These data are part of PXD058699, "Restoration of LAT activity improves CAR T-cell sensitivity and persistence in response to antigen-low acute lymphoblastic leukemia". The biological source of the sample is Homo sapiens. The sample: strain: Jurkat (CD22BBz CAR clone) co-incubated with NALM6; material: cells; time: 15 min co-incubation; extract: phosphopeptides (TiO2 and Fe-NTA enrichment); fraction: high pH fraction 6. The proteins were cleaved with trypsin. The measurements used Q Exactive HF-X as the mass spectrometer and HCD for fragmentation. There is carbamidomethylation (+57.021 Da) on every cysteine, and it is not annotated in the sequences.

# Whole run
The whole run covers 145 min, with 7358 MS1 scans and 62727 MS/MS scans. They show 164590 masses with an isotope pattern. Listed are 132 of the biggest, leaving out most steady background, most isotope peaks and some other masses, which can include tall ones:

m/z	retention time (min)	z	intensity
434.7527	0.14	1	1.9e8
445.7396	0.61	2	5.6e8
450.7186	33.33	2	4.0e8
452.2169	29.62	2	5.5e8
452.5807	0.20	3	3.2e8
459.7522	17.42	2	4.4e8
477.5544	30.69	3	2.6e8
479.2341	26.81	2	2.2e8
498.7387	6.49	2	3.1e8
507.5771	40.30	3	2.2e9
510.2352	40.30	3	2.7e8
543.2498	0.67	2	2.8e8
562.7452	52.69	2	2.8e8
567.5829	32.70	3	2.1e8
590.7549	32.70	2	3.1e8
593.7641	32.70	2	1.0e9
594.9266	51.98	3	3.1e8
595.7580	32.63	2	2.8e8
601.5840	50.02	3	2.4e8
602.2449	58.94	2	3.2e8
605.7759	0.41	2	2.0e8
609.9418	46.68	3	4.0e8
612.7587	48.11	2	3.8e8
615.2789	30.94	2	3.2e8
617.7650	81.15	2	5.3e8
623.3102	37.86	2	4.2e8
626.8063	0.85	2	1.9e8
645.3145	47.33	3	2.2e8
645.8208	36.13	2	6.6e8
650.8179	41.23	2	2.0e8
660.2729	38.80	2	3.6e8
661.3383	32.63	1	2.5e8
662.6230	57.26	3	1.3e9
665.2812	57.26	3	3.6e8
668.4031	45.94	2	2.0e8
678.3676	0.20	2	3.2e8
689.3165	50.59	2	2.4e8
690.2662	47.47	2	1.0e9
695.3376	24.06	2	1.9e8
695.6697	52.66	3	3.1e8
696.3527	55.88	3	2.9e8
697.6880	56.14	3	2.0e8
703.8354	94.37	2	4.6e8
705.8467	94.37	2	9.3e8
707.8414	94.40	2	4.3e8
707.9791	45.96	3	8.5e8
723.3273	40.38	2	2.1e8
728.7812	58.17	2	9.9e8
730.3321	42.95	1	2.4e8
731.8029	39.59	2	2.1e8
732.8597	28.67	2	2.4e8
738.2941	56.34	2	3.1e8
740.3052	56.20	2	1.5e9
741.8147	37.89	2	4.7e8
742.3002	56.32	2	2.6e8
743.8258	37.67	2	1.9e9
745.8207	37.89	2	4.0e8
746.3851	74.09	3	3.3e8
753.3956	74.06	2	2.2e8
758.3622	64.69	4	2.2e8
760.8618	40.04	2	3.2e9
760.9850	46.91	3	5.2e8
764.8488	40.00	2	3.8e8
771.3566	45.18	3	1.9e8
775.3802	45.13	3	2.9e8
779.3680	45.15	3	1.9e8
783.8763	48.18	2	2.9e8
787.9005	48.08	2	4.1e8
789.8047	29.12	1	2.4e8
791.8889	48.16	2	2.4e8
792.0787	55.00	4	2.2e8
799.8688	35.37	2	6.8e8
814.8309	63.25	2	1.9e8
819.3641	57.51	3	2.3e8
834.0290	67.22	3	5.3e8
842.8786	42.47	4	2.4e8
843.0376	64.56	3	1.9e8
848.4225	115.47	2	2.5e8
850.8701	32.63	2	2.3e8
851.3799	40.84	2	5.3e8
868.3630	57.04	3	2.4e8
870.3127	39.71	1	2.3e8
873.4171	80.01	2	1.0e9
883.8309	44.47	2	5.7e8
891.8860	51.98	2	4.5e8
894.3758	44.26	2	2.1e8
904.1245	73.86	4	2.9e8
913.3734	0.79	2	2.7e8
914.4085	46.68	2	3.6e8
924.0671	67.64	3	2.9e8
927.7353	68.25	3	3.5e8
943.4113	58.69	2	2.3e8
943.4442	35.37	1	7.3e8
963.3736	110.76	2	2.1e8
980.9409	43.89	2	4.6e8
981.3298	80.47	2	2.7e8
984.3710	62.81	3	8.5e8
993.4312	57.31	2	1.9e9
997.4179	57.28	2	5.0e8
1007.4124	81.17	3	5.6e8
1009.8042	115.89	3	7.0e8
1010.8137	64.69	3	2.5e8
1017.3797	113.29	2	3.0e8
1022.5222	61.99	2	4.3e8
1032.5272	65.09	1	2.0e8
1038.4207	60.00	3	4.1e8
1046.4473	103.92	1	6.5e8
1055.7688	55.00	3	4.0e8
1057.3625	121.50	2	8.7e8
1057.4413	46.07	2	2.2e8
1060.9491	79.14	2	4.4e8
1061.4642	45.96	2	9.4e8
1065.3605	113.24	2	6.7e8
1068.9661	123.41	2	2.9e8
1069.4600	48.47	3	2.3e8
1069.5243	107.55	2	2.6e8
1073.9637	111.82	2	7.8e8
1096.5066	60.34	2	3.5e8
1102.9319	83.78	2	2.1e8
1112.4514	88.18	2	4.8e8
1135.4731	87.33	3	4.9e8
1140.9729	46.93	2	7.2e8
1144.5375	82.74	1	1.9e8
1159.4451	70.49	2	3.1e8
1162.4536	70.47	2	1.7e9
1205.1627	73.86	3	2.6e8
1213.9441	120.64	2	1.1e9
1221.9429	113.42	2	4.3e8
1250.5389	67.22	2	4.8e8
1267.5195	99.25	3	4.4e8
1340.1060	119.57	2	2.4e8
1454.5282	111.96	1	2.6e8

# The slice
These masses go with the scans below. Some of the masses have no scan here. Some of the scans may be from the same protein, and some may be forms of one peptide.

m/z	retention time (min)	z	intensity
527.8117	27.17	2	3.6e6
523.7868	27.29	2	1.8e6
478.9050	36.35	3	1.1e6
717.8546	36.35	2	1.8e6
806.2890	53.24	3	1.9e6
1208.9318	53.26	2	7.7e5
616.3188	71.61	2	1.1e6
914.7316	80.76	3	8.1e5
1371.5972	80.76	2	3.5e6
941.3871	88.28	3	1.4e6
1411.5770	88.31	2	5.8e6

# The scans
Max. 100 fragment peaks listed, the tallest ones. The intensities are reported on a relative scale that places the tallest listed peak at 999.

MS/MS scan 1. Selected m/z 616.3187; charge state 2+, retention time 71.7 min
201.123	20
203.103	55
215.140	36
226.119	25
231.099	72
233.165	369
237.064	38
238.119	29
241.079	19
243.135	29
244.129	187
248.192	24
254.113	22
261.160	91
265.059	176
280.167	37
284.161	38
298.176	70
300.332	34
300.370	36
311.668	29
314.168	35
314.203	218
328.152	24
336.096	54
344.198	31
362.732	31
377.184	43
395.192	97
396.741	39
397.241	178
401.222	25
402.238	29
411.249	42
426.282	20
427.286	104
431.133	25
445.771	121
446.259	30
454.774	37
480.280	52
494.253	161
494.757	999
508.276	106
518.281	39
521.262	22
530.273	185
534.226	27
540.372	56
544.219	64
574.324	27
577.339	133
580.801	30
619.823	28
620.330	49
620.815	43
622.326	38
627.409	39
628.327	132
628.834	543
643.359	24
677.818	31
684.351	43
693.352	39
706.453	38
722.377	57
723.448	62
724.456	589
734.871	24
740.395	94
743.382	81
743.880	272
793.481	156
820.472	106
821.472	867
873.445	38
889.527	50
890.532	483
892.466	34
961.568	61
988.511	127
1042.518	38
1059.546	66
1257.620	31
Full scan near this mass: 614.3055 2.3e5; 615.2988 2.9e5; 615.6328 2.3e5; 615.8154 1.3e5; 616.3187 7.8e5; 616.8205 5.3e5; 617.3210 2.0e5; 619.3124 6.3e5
Best candidate: TAAPS[Phospho]PSLLYK[Label:2H(4)] (very high, 99%)
From: Death-inducer obliterator 1 (DIDO1, Q9BTC0)
Marked peaks: {"internal-SL": 201.12, "b3-H2O": 226.12, "internal-PS[Phospho]-CO": 237.06, "b3": 244.13, "internal-PS[Phospho]": 265.06, "internal-PSL-H2O": 280.17, "internal-PSL": 298.18, "y2": 314.20, "internal-APS[Phospho]": 336.10, "y6++": 362.73, "y7-H3PO4++": 397.24, "y3": 427.29, "y8-H3PO4++": 445.77, "y8++": 494.76, "y9++": 530.27, "y4": 540.37, "internal-PSLLY": 574.32, "y5": 627.41, "y6-H2O": 706.45, "y6": 724.46, "y7-H3PO4": 793.48, "y7-H2O": 873.45, "y8-H3PO4": 890.53, "y9-H3PO4": 961.57, "y8": 988.51, "y9-NH3": 1042.52, "y9": 1059.55}

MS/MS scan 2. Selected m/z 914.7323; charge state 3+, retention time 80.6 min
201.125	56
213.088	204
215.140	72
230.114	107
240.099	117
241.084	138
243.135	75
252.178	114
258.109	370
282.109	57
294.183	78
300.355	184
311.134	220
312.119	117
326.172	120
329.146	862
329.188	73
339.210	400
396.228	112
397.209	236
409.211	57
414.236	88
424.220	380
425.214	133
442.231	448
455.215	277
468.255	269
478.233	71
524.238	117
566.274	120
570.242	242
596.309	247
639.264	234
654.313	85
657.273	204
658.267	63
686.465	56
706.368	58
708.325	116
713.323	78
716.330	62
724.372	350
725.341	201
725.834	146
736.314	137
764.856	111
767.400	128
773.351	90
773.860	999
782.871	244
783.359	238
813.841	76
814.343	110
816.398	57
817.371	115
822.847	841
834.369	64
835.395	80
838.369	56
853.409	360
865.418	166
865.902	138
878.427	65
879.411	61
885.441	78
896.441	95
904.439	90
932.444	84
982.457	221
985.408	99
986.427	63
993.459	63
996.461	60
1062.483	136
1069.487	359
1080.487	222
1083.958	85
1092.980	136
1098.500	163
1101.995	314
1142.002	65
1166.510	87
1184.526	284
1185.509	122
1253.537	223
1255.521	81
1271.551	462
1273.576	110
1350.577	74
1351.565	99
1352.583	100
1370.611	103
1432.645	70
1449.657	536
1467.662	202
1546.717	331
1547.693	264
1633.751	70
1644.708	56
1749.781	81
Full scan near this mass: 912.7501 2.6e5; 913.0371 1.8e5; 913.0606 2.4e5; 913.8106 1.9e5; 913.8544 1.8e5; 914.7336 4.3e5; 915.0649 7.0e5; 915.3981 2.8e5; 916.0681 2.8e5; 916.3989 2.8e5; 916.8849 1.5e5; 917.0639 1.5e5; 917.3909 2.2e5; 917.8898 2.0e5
Best candidate: QEAIPDLEDSPPVS[Phospho]DSEEQQESAR[Label:13C(6)] (moderate, 80%); alternatively QEAIPDLEDS[Phospho]PPVSDSEEQQESAR[Label:13C(6)] (very low, 20%)
From: Death-inducer obliterator 1 (DIDO1, Q9BTC0)
Marked peaks for the first candidate: {"internal-PD": 213.09, "internal-LE-CO": 215.14, "a2": 230.11, "b2-H2O": 240.10, "b2-NH3": 241.08, "internal-LE": 243.14, "y2": 252.18, "b2": 258.11, "internal-PPV": 294.18, "b3-H2O": 311.13, "b3-NH3": 312.12, "internal-IPD": 326.17, "b3": 329.15, "y3": 339.21, "internal-AIPD": 397.21, "a4": 414.24, "b4-H2O": 424.22, "b4": 442.23, "internal-PDLE": 455.22, "y4": 468.26, "internal-PDLED": 570.24, "y5": 596.31, "b6": 654.31, "internal-PDLEDS": 657.27, "y6-H2O": 706.37, "y6": 724.37, "y13-H3PO4++": 725.34, "b7": 767.40, "y14-H3PO4++": 773.86, "y14-H2O++": 813.84, "y14-NH3++": 814.34, "y15-H3PO4++": 817.37, "y14++": 822.85, "y7-H2O": 835.40, "y7": 853.41, "b8-H2O": 878.43, "b8-NH3": 879.41, "b8": 896.44, "y8": 982.46, "b9-H2O": 993.46, "y9": 1069.49, "b10-H2O": 1080.49, "b10": 1098.50, "y20-H3PO4++": 1102.00, "y10-H2O": 1166.51, "y10": 1184.53, "y11-H3PO4": 1253.54, "y13-H3PO4": 1449.66, "y14-H3PO4": 1546.72, "y15-H3PO4": 1633.75, "y14": 1644.71}

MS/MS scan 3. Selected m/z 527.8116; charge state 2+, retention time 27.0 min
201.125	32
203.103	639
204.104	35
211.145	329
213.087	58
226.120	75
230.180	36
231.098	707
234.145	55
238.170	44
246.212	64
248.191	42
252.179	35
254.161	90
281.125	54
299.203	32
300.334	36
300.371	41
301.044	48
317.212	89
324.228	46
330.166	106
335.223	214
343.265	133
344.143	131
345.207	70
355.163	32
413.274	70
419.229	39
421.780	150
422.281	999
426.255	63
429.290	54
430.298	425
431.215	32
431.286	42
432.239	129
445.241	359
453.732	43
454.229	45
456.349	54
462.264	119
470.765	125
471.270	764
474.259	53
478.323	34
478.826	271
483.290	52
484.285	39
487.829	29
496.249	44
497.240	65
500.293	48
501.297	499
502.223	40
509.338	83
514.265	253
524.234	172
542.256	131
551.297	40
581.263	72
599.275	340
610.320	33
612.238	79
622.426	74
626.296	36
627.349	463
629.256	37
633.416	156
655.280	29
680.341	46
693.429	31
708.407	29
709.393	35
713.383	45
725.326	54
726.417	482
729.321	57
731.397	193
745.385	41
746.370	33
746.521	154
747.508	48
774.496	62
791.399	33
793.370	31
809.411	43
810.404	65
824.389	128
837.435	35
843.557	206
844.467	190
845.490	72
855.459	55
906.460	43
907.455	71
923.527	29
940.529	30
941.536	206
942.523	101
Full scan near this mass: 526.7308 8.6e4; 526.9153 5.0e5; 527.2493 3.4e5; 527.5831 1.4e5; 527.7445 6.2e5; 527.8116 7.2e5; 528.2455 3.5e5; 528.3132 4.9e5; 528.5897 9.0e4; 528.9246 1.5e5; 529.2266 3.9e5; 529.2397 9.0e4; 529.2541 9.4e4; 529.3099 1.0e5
Best candidate: IPLK[Label:2H(4)]PS[Phospho]PSK[Label:2H(4)] (very high, 98%)
From: Phosphatidylinositol 4-phosphate 5-kinase type-1 alpha (PIP5K1A, Q99755) (or a close relative)
Marked peaks: {"b2": 211.15, "y2": 238.17, "y3-H2O": 317.21, "b3": 324.23, "y3": 335.22, "internal-PLK[Label:2H(4)]": 343.27, "y8-H3PO4++": 422.28, "b4": 456.35, "y8-H2O++": 462.26, "y8++": 471.27, "prec-H3PO4++": 478.83, "y5-H3PO4": 501.30, "y4": 502.22, "y5-H2O": 581.26, "y5": 599.28, "b6-H3PO4": 622.43, "y6-H3PO4": 633.42, "y6-H2O": 713.38, "y6": 731.40, "y8-H3PO4": 843.56, "y8-H2O": 923.53, "y8": 941.54}

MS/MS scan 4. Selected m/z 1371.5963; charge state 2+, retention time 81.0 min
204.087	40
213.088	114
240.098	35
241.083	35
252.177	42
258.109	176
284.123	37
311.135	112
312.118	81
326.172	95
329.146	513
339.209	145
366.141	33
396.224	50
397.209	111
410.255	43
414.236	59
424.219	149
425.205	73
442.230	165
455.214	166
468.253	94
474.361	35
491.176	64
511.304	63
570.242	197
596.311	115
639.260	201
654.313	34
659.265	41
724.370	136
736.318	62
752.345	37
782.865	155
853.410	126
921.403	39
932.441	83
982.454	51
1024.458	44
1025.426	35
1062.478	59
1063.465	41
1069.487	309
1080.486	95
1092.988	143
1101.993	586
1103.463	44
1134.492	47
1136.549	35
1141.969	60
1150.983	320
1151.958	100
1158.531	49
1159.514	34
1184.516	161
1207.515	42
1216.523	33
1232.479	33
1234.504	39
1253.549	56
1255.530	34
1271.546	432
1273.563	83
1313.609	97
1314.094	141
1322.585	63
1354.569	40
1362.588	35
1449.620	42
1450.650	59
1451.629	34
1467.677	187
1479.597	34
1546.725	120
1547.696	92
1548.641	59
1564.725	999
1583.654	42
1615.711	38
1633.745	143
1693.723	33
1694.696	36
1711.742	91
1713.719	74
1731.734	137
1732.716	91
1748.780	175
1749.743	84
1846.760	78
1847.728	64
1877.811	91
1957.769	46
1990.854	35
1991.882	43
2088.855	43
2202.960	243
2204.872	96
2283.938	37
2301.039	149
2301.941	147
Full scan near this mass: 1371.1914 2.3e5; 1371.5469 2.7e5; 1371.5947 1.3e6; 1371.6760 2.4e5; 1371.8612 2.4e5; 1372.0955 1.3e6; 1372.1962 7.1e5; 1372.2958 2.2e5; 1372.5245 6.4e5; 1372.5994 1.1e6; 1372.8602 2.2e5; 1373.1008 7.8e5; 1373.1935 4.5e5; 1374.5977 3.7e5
Best candidate: QEAIPDLEDS[Phospho]PPVSDSEEQQESAR[Label:13C(6)] (very high, 99%)
From: Death-inducer obliterator 1 (DIDO1, Q9BTC0)
Marked peaks: {"internal-PD": 213.09, "b2-H2O": 240.10, "b2-NH3": 241.08, "y2": 252.18, "b2": 258.11, "b3-H2O": 311.14, "b3-NH3": 312.12, "internal-IPD": 326.17, "b3": 329.15, "y3": 339.21, "internal-AIPD": 397.21, "a4": 414.24, "b4-H2O": 424.22, "b4-NH3": 425.21, "b4": 442.23, "internal-PDLE": 455.21, "y4": 468.25, "internal-PDLED": 570.24, "y5": 596.31, "b6": 654.31, "y6": 724.37, "y14++": 782.87, "y7": 853.41, "y8": 982.45, "y9": 1069.49, "b10-H3PO4": 1080.49, "y20-H3PO4++": 1101.99, "y20-H2O++": 1141.97, "y20++": 1150.98, "y21-H3PO4++": 1158.53, "y10": 1184.52, "y21++": 1207.52, "y11-H2O": 1253.55, "y11": 1271.55, "b12-H2O": 1354.57, "prec-H2O++": 1362.59, "y13-NH3": 1450.65, "y13": 1467.68, "y14-H2O": 1546.73, "y14-NH3": 1547.70, "y14": 1564.73, "y15-H3PO4": 1633.75, "y15-H2O": 1713.72, "y15": 1731.73, "y16-H3PO4": 1748.78, "y16": 1846.76, "y17-H3PO4": 1877.81, "y17-H2O": 1957.77, "y18": 2088.86, "y20-H3PO4": 2202.96, "y20-NH3": 2283.94}

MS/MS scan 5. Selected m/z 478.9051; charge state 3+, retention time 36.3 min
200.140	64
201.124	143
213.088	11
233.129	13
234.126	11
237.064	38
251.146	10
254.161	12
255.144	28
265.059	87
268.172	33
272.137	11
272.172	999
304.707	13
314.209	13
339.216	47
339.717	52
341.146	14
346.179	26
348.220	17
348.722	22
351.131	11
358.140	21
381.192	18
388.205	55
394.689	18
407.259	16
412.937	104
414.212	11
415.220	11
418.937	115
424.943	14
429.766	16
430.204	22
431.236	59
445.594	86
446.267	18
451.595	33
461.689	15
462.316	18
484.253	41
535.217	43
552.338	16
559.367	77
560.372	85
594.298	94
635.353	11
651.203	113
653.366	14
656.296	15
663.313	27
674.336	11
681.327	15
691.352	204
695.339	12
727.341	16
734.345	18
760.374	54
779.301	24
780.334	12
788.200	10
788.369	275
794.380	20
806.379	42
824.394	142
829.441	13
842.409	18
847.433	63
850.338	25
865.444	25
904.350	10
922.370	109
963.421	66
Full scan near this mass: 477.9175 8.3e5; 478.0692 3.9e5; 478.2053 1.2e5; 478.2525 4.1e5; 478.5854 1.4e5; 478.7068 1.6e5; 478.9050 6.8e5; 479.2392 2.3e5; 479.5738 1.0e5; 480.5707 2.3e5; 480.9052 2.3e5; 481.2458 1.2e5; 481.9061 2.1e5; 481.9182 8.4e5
Best candidate: SILAKPSSS[Phospho]PDPR (moderate, 75%); alternatively SILAKPSS[Phospho]SPDPR (very low, 15%); alternatively SILAKPS[Phospho]SSPDPR (very low, 5%)
From: Death-inducer obliterator 1 (DIDO1, Q9BTC0)
Marked peaks for the first candidate: {"b2": 201.12, "y2-H2O": 254.16, "y2-NH3": 255.14, "y2": 272.17, "b3": 314.21, "y8++": 461.69, "y4": 484.25, "internal-PSSS[Phospho]PD": 651.20, "y12++": 674.34, "y7-H3PO4": 727.34, "y8-H3PO4": 824.39, "y8": 922.37}

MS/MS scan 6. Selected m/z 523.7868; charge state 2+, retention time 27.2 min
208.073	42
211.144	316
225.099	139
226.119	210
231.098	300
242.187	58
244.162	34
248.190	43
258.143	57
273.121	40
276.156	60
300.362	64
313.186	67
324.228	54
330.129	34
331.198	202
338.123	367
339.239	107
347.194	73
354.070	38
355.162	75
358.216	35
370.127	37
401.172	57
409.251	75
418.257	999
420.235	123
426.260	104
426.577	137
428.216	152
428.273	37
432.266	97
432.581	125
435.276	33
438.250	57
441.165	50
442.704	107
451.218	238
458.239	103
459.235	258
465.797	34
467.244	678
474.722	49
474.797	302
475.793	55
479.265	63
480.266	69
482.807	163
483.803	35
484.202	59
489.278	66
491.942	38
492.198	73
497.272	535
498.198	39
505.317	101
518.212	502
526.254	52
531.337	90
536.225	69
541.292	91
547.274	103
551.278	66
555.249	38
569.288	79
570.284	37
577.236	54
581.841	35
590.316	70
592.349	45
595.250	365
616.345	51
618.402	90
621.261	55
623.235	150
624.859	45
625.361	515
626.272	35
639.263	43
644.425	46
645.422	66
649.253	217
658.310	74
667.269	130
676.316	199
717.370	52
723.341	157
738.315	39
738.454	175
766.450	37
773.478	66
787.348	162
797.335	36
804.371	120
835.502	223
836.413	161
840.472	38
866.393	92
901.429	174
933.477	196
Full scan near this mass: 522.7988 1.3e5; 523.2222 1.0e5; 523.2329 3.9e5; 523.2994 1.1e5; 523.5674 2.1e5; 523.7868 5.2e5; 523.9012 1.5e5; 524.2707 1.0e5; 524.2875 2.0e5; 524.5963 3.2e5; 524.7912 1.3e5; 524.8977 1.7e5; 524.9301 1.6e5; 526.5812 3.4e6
Against scan 3, the neutral mass is about 8.05 Da lighter. Shared peaks include that scan's b2 and b3. Moved by the same mass, divided by the ion's charge: scan 3's y6 to 723.34, y8 to 933.48, y8++ to 467.24.
Best candidate: IPLKPS[Phospho]PSK (moderate, 80%); alternatively IPLKPSPS[Phospho]K (very low, 20%)
From: Phosphatidylinositol 4-phosphate 5-kinase type-1 alpha (PIP5K1A, Q99755) (or a close relative)
Marked peaks for the first candidate: {"b2": 211.14, "internal-LK": 242.19, "y3-H2O": 313.19, "b3": 324.23, "y3": 331.20, "internal-PLK": 339.24, "y8-H3PO4++": 418.26, "y8-H2O++": 458.24, "y8++": 467.24, "prec-H3PO4++": 474.80, "y5-H3PO4": 497.27, "y4": 498.20, "y5-H2O": 577.24, "y5": 595.25, "b6-H3PO4": 618.40, "y6-H3PO4": 625.36, "y6": 723.34, "y7-H3PO4": 738.45, "y8-H3PO4": 835.50, "y8": 933.48}

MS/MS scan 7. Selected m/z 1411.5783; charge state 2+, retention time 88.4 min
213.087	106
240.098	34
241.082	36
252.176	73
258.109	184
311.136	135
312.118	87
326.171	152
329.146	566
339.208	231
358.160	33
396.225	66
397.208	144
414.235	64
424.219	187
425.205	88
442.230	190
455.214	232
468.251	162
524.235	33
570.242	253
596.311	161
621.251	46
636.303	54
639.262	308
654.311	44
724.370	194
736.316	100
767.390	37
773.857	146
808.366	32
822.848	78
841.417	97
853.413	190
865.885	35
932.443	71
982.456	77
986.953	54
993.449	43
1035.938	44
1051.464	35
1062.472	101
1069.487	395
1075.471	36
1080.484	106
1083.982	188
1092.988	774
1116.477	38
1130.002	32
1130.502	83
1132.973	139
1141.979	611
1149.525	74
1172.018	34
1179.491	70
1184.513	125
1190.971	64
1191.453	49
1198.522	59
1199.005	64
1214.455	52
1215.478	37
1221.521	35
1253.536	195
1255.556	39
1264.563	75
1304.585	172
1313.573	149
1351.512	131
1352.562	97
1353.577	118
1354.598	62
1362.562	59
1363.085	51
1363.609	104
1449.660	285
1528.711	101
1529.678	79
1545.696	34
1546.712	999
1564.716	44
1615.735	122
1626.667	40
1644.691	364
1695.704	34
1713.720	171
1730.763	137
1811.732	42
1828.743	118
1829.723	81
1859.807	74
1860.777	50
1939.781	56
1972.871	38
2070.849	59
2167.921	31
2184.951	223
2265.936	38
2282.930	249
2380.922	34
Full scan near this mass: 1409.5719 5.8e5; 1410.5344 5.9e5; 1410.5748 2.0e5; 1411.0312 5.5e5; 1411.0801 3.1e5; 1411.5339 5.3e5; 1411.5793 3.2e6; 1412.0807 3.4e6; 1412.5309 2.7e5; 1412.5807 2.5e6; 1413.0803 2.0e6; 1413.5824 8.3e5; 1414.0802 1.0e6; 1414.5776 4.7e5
Relative to scan 4, this peptide measures about 79.96 Da heavier. The peaks in common include scan 4's y3, y4, y5, y6, y7, y8, y9 and y10. Shifted by that mass, divided by the ion's charge: that scan's y11 to 1351.51, y14 to 1644.69, y14++ to 822.85, y20++ to 1190.97.
Best candidate: QEAIPDLEDS[Phospho]PPVS[Phospho]DSEEQQESAR[Label:13C(6)] (very high, 99%)
From: Death-inducer obliterator 1 (DIDO1, Q9BTC0)
Marked peaks: {"internal-PD": 213.09, "b2-H2O": 240.10, "b2-NH3": 241.08, "y2": 252.18, "b2": 258.11, "b3-H2O": 311.14, "b3-NH3": 312.12, "internal-IPD": 326.17, "b3": 329.15, "y3": 339.21, "internal-DLE": 358.16, "internal-AIPD": 397.21, "a4": 414.24, "b4-H2O": 424.22, "b4-NH3": 425.21, "b4": 442.23, "internal-PDLE": 455.21, "y4": 468.25, "internal-PDLED": 570.24, "y5": 596.31, "b6-H2O": 636.30, "b6": 654.31, "y6": 724.37, "b7": 767.39, "y14-H3PO4++": 773.86, "y14++": 822.85, "y7": 853.41, "y8": 982.46, "b9-H2O": 993.45, "y18-H3PO4++": 1035.94, "y9": 1069.49, "b10-H3PO4": 1080.48, "y20-H3PO4++": 1141.98, "y10": 1184.51, "y20++": 1190.97, "y21-H3PO4++": 1198.52, "y11-H3PO4": 1253.54, "y11": 1351.51, "y13-H3PO4": 1449.66, "y14-H3PO4": 1546.71, "y14-H2O": 1626.67, "y14": 1644.69, "y15-H3PO4": 1713.72, "y16-H3PO4": 1828.74, "y18-H3PO4": 2070.85, "y20-H3PO4": 2282.93, "y20": 2380.92}

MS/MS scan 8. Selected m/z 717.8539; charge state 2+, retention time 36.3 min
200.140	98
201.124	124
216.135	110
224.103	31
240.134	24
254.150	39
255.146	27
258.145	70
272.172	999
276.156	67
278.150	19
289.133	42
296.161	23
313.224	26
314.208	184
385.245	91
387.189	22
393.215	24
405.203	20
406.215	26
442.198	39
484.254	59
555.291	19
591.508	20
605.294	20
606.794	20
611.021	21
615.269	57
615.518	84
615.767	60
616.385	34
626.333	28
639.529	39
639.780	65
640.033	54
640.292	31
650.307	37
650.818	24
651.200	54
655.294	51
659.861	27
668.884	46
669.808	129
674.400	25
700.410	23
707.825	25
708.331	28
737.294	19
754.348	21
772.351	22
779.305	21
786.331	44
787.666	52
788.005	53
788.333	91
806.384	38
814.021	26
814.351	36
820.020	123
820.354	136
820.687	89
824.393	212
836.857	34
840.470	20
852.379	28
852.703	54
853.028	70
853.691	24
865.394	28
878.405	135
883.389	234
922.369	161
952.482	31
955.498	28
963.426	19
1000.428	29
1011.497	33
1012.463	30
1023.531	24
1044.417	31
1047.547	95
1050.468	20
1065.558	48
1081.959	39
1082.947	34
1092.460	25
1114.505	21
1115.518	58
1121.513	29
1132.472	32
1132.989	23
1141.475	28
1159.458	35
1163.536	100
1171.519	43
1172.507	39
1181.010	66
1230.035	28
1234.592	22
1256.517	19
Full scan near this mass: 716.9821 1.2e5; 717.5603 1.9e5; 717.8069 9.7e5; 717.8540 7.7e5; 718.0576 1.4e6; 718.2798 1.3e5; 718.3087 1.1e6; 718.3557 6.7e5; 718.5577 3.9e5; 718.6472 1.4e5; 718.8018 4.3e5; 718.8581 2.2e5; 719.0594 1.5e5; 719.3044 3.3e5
Best candidate: SILAKPSSS[Phospho]PDPR (low, 60%); alternatively SILAKPSS[Phospho]SPDPR (very low, 20%); alternatively SILAKPS[Phospho]SSPDPR (very low, 20%)
From: Death-inducer obliterator 1 (DIDO1, Q9BTC0)
Marked peaks for the first candidate: {"b2": 201.12, "y2-NH3": 255.15, "y2": 272.17, "internal-LAK": 313.22, "b3": 314.21, "b4": 385.25, "y4": 484.25, "internal-PSSS[Phospho]PD": 651.20, "y8-H3PO4": 824.39, "y8": 922.37, "y9-H3PO4": 952.48, "y10-H3PO4": 1023.53, "y9": 1050.47, "b11-H3PO4": 1065.56, "b11": 1163.54, "y11": 1234.59}

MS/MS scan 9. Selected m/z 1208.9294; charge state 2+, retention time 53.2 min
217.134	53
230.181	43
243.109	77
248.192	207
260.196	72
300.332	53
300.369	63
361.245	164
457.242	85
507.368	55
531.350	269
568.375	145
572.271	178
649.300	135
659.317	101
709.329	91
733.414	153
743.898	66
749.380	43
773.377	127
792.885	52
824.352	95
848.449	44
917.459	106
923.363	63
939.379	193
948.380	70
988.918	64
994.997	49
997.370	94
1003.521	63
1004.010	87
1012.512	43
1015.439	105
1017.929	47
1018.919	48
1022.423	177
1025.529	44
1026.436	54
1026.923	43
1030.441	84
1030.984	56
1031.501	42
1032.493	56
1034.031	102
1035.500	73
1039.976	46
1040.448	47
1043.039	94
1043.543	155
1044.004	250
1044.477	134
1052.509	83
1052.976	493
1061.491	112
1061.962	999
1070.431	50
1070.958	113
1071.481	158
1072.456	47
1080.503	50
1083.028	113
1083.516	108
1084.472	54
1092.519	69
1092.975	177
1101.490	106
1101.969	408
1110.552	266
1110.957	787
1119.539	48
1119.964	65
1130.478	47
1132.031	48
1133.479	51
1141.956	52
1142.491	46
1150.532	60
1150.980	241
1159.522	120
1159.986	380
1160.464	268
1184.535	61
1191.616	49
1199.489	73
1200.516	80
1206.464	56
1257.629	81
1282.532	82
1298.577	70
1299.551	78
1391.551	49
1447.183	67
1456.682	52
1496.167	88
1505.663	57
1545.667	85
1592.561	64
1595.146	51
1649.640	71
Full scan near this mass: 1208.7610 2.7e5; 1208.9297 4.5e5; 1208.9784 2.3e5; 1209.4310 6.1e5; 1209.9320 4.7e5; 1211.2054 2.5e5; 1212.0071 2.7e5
Best candidate: VKGGDDHDDT[Phospho]S[Phospho]DS[Phospho]DSDGLTLK (very high, 98%)
From: Death-inducer obliterator 1 (DIDO1, Q9BTC0)
Marked peaks: {"y2": 260.20, "y3": 361.25, "b5": 457.24, "y5": 531.35, "b6": 572.27, "b7": 709.33, "y7": 733.41, "b8": 824.35, "y8": 848.45, "y9-H3PO4": 917.46, "b9": 939.38, "y9": 1015.44, "b10-H3PO4": 1022.42, "y10-H3PO4": 1032.49, "y10": 1130.48, "y11-H3PO4": 1199.49}

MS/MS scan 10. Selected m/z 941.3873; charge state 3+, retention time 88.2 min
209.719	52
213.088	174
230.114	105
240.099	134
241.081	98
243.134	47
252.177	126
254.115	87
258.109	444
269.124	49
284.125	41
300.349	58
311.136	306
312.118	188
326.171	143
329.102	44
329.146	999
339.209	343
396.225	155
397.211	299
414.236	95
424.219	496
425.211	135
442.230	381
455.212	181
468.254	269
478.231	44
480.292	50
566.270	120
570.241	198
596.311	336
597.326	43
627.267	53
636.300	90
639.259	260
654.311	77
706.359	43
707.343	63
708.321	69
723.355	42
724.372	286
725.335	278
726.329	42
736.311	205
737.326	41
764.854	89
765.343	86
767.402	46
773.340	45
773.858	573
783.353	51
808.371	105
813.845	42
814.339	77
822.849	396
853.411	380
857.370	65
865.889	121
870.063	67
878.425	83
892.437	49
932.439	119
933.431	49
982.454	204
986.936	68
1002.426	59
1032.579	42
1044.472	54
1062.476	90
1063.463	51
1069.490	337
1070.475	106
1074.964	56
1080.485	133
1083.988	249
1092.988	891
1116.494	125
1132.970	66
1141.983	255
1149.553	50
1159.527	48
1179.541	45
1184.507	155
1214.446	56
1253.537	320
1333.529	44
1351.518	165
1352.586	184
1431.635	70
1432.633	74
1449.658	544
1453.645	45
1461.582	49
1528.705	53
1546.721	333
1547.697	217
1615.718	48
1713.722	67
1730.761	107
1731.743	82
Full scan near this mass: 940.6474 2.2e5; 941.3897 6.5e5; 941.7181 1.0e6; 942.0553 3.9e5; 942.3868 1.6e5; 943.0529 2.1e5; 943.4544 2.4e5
Same neutral mass as scan 7, in a different charge state and at about the same time. The peaks in common include that scan's y5, y6, y7, y8, y9, y10, y11 and y14++.
Best candidate: QEAIPDLEDS[Phospho]PPVS[Phospho]DSEEQQESAR[Label:13C(6)] (very high, 99%)
From: Death-inducer obliterator 1 (DIDO1, Q9BTC0)
Marked peaks: {"internal-PD": 213.09, "a2": 230.11, "b2-H2O": 240.10, "b2-NH3": 241.08, "internal-LE": 243.13, "y2": 252.18, "b2": 258.11, "b3-H2O": 311.14, "b3-NH3": 312.12, "internal-IPD": 326.17, "b3": 329.15, "y3": 339.21, "internal-AIPD": 397.21, "a4": 414.24, "b4-H2O": 424.22, "b4": 442.23, "internal-PDLE": 455.21, "y4": 468.25, "internal-PDLED": 570.24, "y5": 596.31, "y11-H3PO4++": 627.27, "b6-H2O": 636.30, "b6": 654.31, "y6-H2O": 706.36, "y6-NH3": 707.34, "y6": 724.37, "y13-H3PO4++": 725.34, "b7": 767.40, "y14-H3PO4++": 773.86, "y14-H2O++": 813.85, "y14-NH3++": 814.34, "y14++": 822.85, "y7": 853.41, "b8-H2O": 878.43, "y8": 982.45, "y9": 1069.49, "b10-H3PO4": 1080.49, "y20-H3PO4++": 1141.98, "y10": 1184.51, "y11-H3PO4": 1253.54, "y11": 1351.52, "y13-H3PO4": 1449.66, "y14-H3PO4": 1546.72, "y15-H3PO4": 1713.72}

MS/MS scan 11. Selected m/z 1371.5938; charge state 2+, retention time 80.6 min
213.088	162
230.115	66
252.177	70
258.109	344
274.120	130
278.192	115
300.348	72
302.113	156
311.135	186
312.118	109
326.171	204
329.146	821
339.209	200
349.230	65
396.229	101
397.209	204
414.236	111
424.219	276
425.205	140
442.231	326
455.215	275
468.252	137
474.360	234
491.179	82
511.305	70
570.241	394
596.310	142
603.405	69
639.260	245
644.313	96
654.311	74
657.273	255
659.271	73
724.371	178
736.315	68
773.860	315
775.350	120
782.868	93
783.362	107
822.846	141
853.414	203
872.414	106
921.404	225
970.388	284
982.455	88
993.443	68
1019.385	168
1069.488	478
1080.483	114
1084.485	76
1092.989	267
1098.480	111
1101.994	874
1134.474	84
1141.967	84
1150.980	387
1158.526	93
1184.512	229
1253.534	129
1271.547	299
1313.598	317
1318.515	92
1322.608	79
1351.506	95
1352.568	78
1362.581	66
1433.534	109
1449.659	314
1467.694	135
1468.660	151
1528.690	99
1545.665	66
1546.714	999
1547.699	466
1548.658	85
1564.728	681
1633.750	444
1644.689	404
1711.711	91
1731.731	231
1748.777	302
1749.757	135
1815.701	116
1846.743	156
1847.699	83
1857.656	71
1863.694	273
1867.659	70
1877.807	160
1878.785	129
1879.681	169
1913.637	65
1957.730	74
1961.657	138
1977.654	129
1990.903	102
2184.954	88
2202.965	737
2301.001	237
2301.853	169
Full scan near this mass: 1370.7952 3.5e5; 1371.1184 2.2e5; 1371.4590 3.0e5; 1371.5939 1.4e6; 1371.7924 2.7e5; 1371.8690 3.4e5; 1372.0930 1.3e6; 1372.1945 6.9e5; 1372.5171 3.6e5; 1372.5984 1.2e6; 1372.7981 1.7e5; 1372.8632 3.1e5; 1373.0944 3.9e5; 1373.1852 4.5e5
Same precursor as scan 4 and at about the same time. A modification may sit on another residue here, which would move the fragments between the two sites. Recurring here: that scan's y6, y7, y8, y9, y10, y15, y16 and y20++.
Best candidate: QEAIPDLEDSPPVS[Phospho]DSEEQQESAR[Label:13C(6)] (very high, 99%)
From: Death-inducer obliterator 1 (DIDO1, Q9BTC0)
Marked peaks: {"internal-PD": 213.09, "a2": 230.12, "y2": 252.18, "b2": 258.11, "b3-H2O": 311.14, "b3-NH3": 312.12, "internal-IPD": 326.17, "b3": 329.15, "y3": 339.21, "internal-AIPD": 397.21, "a4": 414.24, "b4-H2O": 424.22, "b4-NH3": 425.21, "b4": 442.23, "internal-PDLE": 455.22, "y4": 468.25, "internal-PDLED": 570.24, "y5": 596.31, "b6": 654.31, "internal-PDLEDS": 657.27, "y6": 724.37, "y14-H3PO4++": 773.86, "y14++": 822.85, "y7": 853.41, "y8": 982.46, "y9": 1069.49, "b10-H2O": 1080.48, "y20-H3PO4++": 1101.99, "y20-H2O++": 1141.97, "y20++": 1150.98, "y21-H3PO4++": 1158.53, "y10": 1184.51, "y11-H3PO4": 1253.53, "prec-H3PO4++": 1322.61, "y11": 1351.51, "prec-H2O++": 1362.58, "y13-H3PO4": 1449.66, "y14-H3PO4": 1546.71, "y15-H3PO4": 1633.75, "y14": 1644.69, "y15": 1731.73, "y16-H3PO4": 1748.78, "y16": 1846.74, "y17-H3PO4": 1877.81, "y18-H3PO4": 1990.90, "y20-H3PO4": 2202.97}

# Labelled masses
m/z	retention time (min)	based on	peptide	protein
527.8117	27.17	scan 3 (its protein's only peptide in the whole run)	IPLK[Label:2H(4)]PS[Phospho]PSK[Label:2H(4)]	PIP5K1A (or a close relative) (rests on one peptide)
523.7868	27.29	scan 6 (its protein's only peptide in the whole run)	IPLKPS[Phospho]PSK (site uncertain)	PIP5K1A (or a close relative) (rests on one peptide)
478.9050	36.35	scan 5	SILAKPSSS[Phospho]PDPR (site uncertain)	DIDO1
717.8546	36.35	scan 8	SILAKPSSS[Phospho]PDPR (site uncertain)	DIDO1
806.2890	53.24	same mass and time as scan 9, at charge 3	VKGGDDHDDT[Phospho]S[Phospho]DS[Phospho]DSDGLTLK	DIDO1
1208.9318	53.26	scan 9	VKGGDDHDDT[Phospho]S[Phospho]DS[Phospho]DSDGLTLK	DIDO1
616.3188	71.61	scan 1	TAAPS[Phospho]PSLLYK[Label:2H(4)]	DIDO1
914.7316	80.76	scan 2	QEAIPDLEDSPPVS[Phospho]DSEEQQESAR[Label:13C(6)] (site uncertain)	DIDO1
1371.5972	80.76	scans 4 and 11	QEAIPDLEDS[Phospho]PPVSDSEEQQESAR[Label:13C(6)]	DIDO1
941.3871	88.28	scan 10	QEAIPDLEDS[Phospho]PPVS[Phospho]DSEEQQESAR[Label:13C(6)]	DIDO1
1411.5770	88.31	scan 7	QEAIPDLEDS[Phospho]PPVS[Phospho]DSEEQQESAR[Label:13C(6)]	DIDO1

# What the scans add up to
- Scans 1, 2, 4, 5, 7, 8, 9, 10 and 11: 4 peptides of Death-inducer obliterator 1 (DIDO1, Q9BTC0). These scans cover residues 142-162, 519-529, 796-819 and 1011-1023 of its 2240 residues.